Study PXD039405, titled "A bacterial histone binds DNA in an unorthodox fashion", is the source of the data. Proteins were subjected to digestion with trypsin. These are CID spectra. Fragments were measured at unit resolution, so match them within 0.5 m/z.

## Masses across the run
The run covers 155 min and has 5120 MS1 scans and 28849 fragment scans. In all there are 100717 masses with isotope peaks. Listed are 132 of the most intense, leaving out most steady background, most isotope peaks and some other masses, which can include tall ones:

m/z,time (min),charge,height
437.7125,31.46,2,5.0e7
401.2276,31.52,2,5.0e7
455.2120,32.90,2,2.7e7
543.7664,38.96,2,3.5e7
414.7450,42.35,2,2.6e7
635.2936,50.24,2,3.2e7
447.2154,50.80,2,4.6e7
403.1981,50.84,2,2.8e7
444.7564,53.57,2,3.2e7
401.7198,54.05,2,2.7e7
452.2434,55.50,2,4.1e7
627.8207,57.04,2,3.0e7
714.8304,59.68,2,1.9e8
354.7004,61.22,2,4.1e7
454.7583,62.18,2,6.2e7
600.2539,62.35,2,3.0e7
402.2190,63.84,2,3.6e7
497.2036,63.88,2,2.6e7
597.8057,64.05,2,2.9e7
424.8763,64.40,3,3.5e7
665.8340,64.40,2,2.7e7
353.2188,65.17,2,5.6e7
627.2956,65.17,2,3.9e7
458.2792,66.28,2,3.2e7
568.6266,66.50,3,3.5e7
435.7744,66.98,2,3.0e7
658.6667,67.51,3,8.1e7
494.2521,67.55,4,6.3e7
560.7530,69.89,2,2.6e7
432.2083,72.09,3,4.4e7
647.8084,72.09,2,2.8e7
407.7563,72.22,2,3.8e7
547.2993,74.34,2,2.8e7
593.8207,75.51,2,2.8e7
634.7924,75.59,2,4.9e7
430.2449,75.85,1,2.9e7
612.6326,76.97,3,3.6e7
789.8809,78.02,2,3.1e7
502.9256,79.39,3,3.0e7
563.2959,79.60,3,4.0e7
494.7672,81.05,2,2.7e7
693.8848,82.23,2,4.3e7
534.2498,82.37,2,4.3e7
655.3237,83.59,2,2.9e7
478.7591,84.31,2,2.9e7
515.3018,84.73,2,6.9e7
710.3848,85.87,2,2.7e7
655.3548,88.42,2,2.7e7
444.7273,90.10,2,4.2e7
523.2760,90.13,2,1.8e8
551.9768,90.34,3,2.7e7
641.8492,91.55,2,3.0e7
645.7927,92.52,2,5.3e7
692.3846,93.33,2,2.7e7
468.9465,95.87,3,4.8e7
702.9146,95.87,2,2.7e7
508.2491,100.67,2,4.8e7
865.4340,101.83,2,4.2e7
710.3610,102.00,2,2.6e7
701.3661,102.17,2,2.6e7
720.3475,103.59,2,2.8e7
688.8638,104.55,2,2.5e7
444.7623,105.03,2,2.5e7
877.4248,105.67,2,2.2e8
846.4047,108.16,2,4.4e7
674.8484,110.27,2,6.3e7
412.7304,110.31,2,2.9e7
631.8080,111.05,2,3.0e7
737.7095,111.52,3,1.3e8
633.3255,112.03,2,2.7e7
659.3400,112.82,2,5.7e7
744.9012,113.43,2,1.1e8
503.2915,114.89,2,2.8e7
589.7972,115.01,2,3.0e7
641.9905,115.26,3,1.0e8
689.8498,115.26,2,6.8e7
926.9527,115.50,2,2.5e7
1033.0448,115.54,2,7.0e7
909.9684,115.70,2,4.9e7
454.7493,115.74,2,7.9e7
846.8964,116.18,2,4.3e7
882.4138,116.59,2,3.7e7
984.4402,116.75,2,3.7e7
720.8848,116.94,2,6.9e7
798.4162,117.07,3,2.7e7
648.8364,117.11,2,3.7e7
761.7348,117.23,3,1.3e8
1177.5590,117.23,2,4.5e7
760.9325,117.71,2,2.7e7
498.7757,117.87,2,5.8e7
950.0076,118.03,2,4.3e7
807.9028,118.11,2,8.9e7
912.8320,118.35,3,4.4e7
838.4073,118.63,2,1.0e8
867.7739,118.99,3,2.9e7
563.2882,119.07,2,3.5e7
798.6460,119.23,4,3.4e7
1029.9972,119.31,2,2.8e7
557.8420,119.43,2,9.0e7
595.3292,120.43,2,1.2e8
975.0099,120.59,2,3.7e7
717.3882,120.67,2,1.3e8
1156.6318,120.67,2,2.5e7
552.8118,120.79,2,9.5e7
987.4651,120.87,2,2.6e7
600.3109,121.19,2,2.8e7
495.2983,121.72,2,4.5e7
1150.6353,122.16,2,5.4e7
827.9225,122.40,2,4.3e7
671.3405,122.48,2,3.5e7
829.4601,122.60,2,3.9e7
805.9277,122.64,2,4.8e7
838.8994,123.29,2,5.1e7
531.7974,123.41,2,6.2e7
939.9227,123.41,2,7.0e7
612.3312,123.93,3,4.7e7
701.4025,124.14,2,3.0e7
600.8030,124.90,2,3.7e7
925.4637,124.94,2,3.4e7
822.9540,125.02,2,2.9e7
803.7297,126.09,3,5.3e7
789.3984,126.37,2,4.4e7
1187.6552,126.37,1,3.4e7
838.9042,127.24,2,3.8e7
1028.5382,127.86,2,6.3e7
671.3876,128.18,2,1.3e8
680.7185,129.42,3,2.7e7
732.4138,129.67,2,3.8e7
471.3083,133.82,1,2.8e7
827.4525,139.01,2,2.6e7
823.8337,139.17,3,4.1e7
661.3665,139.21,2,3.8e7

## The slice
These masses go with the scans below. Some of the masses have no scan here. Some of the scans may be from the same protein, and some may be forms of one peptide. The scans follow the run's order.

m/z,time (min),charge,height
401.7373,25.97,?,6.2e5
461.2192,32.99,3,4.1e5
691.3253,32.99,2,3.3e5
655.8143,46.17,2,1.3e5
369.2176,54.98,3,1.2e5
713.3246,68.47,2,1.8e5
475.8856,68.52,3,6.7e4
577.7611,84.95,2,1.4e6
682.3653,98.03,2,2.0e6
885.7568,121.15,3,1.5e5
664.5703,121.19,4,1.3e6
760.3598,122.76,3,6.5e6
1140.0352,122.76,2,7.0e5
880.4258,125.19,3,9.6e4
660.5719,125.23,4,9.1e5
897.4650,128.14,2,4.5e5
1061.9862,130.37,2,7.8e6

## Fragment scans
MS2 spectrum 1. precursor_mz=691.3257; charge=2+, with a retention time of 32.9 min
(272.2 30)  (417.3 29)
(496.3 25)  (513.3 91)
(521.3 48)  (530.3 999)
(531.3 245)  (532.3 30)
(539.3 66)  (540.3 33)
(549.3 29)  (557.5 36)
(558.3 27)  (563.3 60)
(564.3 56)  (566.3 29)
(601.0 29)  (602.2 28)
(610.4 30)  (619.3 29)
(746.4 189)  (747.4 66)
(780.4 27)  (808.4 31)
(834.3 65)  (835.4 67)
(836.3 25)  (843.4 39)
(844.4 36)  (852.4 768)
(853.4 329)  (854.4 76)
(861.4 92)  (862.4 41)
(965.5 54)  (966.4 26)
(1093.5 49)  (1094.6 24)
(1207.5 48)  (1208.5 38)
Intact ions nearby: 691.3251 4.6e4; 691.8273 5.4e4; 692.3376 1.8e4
Candidates:
1. YSNRDTDLQNR	99%
Peak annotations:
417.3 → y3
530.3 → y4
746.4 → y6
861.4 → y7
566.3 → y9++
521.3 → b4
852.4 → b7
965.5 → b8
1093.5 → b9
1207.5 → b10
272.2 → y2-NH3
513.3 → y4-NH3
843.4 → y7-H2O
619.3 → b5-NH3
834.3 → b7-H2O
835.4 → b7-NH3
531.3 → y4 13C
747.4 → y6 13C
836.3 → b7-NH3 13C
853.4 → b7 13C
862.4 → y7 13C
966.4 → b8 13C
1094.6 → b9 13C
1208.5 → b10 13C

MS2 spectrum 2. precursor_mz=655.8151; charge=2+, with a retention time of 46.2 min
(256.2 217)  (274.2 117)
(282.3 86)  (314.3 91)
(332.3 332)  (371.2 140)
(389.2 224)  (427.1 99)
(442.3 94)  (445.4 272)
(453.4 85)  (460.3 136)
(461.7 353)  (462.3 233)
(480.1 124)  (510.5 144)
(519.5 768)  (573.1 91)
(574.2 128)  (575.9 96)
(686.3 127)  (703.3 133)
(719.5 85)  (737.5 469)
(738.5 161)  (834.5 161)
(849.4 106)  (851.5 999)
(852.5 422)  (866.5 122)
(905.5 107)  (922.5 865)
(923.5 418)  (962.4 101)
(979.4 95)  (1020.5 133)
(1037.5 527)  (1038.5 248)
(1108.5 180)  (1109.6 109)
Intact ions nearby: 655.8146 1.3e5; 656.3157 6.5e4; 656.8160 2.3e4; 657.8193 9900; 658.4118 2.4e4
Candidates:
1. DSADANEYLK(cam)K	70%
Peak annotations:
332.3 → y2
445.4 → y3
737.5 → y5
851.5 → y6
922.5 → y7
461.7 → y7++
1037.5 → y8
519.5 → y8++
1108.5 → y9
274.2 → b3
389.2 → b4
460.3 → b5
574.2 → b6
703.3 → b7
866.5 → b8
979.4 → b9
314.3 → y2-H2O
834.5 → y6-NH3
905.5 → y7-NH3
1020.5 → y8-NH3
510.5 → y8-H2O++
256.2 → b3-H2O
371.2 → b4-H2O
442.3 → b5-H2O
686.3 → b7-NH3
849.4 → b8-NH3
962.4 → b9-NH3
738.5 → y5 13C
852.5 → y6 13C
923.5 → y7 13C
1038.5 → y8 13C
1109.6 → y9 13C

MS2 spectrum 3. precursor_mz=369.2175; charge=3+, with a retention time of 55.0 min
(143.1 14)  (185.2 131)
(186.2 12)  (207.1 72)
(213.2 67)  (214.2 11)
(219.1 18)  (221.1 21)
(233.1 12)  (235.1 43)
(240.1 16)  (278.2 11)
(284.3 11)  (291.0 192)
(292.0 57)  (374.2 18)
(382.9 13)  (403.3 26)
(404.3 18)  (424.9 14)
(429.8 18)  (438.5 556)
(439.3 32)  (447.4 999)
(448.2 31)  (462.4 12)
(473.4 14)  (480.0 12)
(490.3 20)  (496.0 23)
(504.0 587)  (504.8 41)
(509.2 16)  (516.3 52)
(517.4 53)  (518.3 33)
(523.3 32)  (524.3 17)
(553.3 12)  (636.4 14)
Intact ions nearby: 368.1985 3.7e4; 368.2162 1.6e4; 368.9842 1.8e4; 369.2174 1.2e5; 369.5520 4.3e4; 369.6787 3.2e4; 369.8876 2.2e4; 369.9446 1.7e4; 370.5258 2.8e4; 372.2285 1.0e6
Candidates:
1. VIEQYLK(cam)R	70%
Peak annotations:
447.4 → y6++
504.0 → y7++
213.2 → b2
438.5 → y6-H2O++
185.2 → a2

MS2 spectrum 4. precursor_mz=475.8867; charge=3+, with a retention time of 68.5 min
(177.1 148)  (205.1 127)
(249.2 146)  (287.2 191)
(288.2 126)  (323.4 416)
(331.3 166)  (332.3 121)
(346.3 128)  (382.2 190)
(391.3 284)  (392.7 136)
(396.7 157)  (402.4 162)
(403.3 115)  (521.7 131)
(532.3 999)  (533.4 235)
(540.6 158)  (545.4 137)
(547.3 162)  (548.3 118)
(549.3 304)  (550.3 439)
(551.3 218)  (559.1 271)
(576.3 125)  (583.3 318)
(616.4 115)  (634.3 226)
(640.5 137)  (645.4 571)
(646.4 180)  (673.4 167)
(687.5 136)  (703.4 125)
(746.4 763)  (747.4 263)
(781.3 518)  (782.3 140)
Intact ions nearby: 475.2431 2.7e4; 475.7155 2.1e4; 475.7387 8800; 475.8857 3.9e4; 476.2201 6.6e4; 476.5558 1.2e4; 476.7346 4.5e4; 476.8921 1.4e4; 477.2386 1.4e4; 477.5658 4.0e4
Candidates:
1. N(deam)RDC(cam)SFLDAAQK	95%
Peak annotations:
346.3 → y3
532.3 → y5
645.4 → y6
323.4 → y6++
396.7 → y7++
547.3 → b4
634.3 → b5
781.3 → b6
391.3 → b6++
576.3 → b10++
640.5 → b11++
382.2 → b6-H2O++
533.4 → y5 13C
646.4 → y6 13C
782.3 → b6 13C

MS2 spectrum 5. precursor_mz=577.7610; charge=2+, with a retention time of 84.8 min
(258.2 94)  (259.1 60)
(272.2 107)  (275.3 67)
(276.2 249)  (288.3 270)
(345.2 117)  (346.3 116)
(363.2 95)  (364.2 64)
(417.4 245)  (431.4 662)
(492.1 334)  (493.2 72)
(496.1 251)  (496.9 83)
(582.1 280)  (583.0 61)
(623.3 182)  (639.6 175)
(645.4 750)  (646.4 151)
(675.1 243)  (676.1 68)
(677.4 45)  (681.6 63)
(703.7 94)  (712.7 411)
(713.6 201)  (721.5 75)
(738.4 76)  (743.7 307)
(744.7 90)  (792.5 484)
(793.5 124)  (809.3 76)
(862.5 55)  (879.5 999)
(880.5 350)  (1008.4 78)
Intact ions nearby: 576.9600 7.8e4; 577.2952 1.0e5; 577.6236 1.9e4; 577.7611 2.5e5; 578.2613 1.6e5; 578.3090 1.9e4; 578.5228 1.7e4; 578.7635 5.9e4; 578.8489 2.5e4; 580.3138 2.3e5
Against scan 4, this peptide measures about 271.13 Da lighter. Shared peaks include that scan's y3 and y6. Moved by the same mass: that scan's b4 to 276.2 (b2 here), b5 to 363.2 (b3 here).
Candidates:
1. DC(cam)SFLDAAQK	99%
Peak annotations:
275.3 → y2
346.3 → y3
417.4 → y4
645.4 → y6
792.5 → y7
879.5 → y8
276.2 → b2
363.2 → b3
623.3 → b5
738.4 → b6
809.3 → b7
1008.4 → b9
431.4 → y8-H2O++
345.2 → b3-H2O
492.1 → b4-H2O
258.2 → y2-NH3 or b2-H2O
646.4 → y6 13C
793.5 → y7 13C

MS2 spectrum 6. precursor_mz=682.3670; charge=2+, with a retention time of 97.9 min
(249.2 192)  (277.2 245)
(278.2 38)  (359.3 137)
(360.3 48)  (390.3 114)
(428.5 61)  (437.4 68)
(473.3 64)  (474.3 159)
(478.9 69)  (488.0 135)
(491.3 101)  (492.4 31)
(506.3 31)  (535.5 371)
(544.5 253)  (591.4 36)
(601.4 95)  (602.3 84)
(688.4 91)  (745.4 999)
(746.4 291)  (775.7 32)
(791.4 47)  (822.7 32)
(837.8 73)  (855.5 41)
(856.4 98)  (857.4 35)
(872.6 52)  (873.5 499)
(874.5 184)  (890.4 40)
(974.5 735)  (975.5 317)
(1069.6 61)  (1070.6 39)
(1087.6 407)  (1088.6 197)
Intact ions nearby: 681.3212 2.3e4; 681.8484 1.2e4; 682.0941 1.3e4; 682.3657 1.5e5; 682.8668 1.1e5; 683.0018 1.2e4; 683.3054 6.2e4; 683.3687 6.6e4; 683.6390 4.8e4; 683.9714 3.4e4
Candidates:
1. IYLTQGDVDAIR	99%
Peak annotations:
359.3 → y3
474.3 → y4
688.4 → y6
745.4 → y7
873.5 → y8
437.4 → y8++
974.5 → y9
488.0 → y9++
1087.6 → y10
544.5 → y10++
277.2 → b2
390.3 → b3
491.3 → b4
791.4 → b7
890.4 → b8
855.5 → y8-H2O
856.4 → y8-NH3
478.9 → y9-H2O++
1069.6 → y10-H2O
535.5 → y10-H2O++
473.3 → b4-H2O
601.4 → b5-H2O
872.6 → b8-H2O
249.2 → a2
591.4 → a5
360.3 → y3 13C
492.4 → b4 13C
746.4 → y7 13C
857.4 → y8-NH3 13C
874.5 → y8 13C
975.5 → y9 13C
1088.6 → y10 13C

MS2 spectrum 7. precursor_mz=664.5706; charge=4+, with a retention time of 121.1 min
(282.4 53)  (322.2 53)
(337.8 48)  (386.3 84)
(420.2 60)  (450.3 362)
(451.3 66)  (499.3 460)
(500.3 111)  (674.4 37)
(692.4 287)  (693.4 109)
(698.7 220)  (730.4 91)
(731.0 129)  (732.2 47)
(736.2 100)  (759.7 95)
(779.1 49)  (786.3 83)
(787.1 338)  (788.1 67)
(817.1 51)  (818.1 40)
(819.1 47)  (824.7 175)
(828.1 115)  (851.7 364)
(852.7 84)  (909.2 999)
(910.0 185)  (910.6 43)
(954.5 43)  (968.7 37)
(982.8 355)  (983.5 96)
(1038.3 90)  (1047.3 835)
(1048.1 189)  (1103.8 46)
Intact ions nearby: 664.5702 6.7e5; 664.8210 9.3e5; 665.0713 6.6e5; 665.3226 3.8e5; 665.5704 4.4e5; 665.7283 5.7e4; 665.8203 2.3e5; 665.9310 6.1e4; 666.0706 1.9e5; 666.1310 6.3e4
Candidates:
1. ALDPHSSFFSRDVLEDFEIQM(ox)R	99%
Peak annotations:
322.2 → y2
450.3 → y3
692.4 → y5
420.2 → y6++
954.5 → y7
786.3 → y19+++
824.7 → y20+++
730.4 → b13++
787.1 → b14++
851.7 → b15++
909.2 → b16++
982.8 → b17++
1047.3 → b18++
698.7 → b18+++
1103.8 → b19++
736.2 → b19+++
674.4 → y5-H2O
1038.3 → b18-H2O++
451.3 → y3 13C
693.4 → y5 13C

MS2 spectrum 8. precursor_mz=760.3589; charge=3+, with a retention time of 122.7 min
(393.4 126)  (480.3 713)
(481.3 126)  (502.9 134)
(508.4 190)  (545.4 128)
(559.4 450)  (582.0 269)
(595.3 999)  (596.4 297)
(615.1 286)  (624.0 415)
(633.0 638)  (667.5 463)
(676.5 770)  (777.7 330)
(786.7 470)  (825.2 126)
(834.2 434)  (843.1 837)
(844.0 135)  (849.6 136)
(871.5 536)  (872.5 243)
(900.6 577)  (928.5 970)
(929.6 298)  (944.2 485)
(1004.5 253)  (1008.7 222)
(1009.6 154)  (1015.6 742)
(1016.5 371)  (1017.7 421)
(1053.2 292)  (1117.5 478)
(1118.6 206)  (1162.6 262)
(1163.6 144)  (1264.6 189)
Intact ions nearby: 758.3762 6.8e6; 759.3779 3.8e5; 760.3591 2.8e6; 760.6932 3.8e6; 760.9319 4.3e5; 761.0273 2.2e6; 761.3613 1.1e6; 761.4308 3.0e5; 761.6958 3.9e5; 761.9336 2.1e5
Candidates:
1. RTADTTQDDLFSGYLDSFAR	99%
Peak annotations:
393.4 → y3
480.3 → y4
595.3 → y5
871.5 → y7
928.5 → y8
1015.6 → y9
508.4 → y9++
1162.6 → y10
582.0 → y10++
545.4 → b5
1004.5 → b9
502.9 → b9++
1117.5 → b10
559.4 → b10++
1264.6 → b11
633.0 → b11++
676.5 → b12++
786.7 → b14++
843.1 → b15++
900.6 → b16++
944.2 → b17++
1017.7 → b18++
624.0 → b11-H2O++
667.5 → b12-H2O++
834.2 → b15-H2O++
1008.7 → b18-H2O++
1053.2 → b19++ or y19-H2O++
481.3 → y4 13C
596.4 → y5 13C
872.5 → y7 13C
929.6 → y8 13C
1016.5 → y9 13C
1118.6 → b10 13C
1163.6 → y10 13C

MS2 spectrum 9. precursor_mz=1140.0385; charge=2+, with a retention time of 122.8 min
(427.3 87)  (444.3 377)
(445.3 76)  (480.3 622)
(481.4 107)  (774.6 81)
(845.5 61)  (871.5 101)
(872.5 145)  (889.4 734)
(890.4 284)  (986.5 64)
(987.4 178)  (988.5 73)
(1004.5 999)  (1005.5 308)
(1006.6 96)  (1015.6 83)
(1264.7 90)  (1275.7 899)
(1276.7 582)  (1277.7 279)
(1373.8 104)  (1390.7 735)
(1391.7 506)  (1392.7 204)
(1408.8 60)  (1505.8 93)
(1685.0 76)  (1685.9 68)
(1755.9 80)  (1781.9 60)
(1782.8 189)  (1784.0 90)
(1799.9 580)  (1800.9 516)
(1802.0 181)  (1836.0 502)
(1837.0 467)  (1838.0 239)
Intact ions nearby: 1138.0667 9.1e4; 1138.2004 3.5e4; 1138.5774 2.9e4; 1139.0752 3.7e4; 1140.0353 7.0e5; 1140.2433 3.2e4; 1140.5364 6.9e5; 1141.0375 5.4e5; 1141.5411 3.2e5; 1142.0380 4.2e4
The same neutral mass as scan 8, at another charge and at about the same time. Recurring here: scan 8's b9, b11, y4, y7 and y9.
Candidates:
1. RTADTTQDDLFSGYLDSFAR	90%
Peak annotations:
480.3 → y4
871.5 → y7
1015.6 → y9
1275.7 → y11
1390.7 → y12
1505.8 → y13
1836.0 → y16
444.3 → b4
774.6 → b7
889.4 → b8
1004.5 → b9
1264.7 → b11
1408.8 → b13
1685.0 → b15
1799.9 → b16
1373.8 → y12-NH3
427.3 → b4-NH3
872.5 → b8-NH3
986.5 → b9-H2O
987.4 → b9-NH3
1781.9 → b16-H2O
1782.8 → b16-NH3
445.3 → b4 13C
481.4 → y4 13C
890.4 → b8 13C
988.5 → b9-NH3 13C
1005.5 → b9 13C
1276.7 → y11 13C
1391.7 → y12 13C
1685.9 → b15 13C
1784.0 → b16-NH3 13C
1800.9 → b16 13C
1837.0 → y16 13C

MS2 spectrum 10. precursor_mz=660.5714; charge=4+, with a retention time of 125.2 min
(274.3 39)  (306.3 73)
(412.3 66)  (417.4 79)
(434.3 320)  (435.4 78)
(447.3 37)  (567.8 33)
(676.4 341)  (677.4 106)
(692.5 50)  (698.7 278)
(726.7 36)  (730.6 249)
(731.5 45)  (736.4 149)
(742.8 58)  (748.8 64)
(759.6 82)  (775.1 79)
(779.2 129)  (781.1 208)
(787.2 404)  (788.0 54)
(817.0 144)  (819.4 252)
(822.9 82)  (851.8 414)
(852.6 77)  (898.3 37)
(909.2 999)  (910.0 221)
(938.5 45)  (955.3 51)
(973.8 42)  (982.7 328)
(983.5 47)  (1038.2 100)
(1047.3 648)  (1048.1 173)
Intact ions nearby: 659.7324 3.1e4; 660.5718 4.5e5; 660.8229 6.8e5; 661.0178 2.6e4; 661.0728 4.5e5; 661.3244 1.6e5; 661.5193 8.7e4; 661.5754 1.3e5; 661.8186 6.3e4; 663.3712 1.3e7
Compared with scan 7, the neutral mass is about 16.00 Da lighter. Recurring here: that scan's b13++, b14++, b15++, b16++, b17++, b18++ and b19+++. Shifted by that mass, divided by the ion's charge: scan 7's y2 to 306.3, y3 to 434.3, y5 to 676.4, y6++ to 412.3, y7 to 938.5.
Candidates:
1. ALDPHSSFFSRDVLEDFEIQMR	99%
Peak annotations:
306.3 → y2
434.3 → y3
274.3 → y4++
676.4 → y5
412.3 → y6++
938.5 → y7
781.1 → y19+++
730.6 → b13++
787.2 → b14++
851.8 → b15++
909.2 → b16++
982.7 → b17++
1047.3 → b18++
736.4 → b19+++
822.9 → b21+++
1038.2 → b18-H2O++
819.4 → y13++ or y20+++
435.4 → y3 13C
677.4 → y5 13C

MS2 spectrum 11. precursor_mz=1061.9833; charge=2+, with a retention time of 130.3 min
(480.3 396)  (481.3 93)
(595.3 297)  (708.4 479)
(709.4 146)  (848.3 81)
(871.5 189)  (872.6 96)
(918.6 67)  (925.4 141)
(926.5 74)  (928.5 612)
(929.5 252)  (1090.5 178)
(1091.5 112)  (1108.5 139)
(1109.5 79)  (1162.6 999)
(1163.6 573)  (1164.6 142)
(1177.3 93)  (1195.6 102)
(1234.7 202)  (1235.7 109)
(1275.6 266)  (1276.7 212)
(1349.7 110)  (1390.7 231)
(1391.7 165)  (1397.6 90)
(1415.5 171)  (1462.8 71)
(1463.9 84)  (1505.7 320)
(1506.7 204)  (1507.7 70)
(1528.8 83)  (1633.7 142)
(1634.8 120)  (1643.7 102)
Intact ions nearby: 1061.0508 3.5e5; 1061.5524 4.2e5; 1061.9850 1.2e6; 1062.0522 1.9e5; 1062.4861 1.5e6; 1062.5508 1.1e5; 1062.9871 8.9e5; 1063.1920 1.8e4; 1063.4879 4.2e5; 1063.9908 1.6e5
Against scan 8, the neutral mass is about 156.10 Da lighter. The peaks in common include scan 8's y4, y5, y7, y8 and y10. Shifted by that mass: that scan's b9 to 848.3 (b8 here), b11 to 1108.5 (b10 here).
Candidates:
1. TADTTQDDLFSGYLDSFAR	99%
Peak annotations:
480.3 → y4
595.3 → y5
708.4 → y6
871.5 → y7
928.5 → y8
1162.6 → y10
1275.6 → y11
1390.7 → y12
1505.7 → y13
1633.7 → y14
918.6 → y16++
848.3 → b8
1108.5 → b10
1195.6 → b11
1415.5 → b13
1528.8 → b14
1643.7 → b15
1090.5 → b10-H2O
1397.6 → b13-H2O
481.3 → y4 13C
709.4 → y6 13C
872.6 → y7 13C
929.5 → y8 13C
1091.5 → b10-H2O 13C
1109.5 → b10 13C
1163.6 → y10 13C
1276.7 → y11 13C
1391.7 → y12 13C
1506.7 → y13 13C
1634.8 → y14 13C

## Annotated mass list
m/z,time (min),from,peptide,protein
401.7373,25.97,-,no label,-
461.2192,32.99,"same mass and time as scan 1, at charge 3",YSNRDTDLQNR,prc
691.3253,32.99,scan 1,YSNRDTDLQNR,prc
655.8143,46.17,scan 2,DSADANEYLK(cam)K (uncertain),"prc, if the peptide is right"
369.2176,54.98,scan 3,VIEQYLK(cam)R (uncertain),"prc, if the peptide is right"
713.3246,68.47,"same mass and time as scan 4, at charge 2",N(deam)RDC(cam)SFLDAAQK,prc
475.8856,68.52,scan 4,N(deam)RDC(cam)SFLDAAQK,prc
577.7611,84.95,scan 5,DC(cam)SFLDAAQK,prc
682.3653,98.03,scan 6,IYLTQGDVDAIR,prc
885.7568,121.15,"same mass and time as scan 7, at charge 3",ALDPHSSFFSRDVLEDFEIQM(ox)R,prc
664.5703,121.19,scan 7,ALDPHSSFFSRDVLEDFEIQM(ox)R,prc
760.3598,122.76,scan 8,RTADTTQDDLFSGYLDSFAR,prc
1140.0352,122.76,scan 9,RTADTTQDDLFSGYLDSFAR,prc
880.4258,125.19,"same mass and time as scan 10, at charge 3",ALDPHSSFFSRDVLEDFEIQMR,prc
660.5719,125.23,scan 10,ALDPHSSFFSRDVLEDFEIQMR,prc
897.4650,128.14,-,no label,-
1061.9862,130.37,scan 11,TADTTQDDLFSGYLDSFAR,prc

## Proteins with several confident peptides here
- Scans 1, 4, 5, 6, 7, 8, 9, 10 and 11: 7 peptides of Tail-specific protease (prc, Q6MP94). These scans cover residues 50-60, 74-85, 97-108 and 192-233 of its 673 residues. Scans 2 and 3 may belong here too.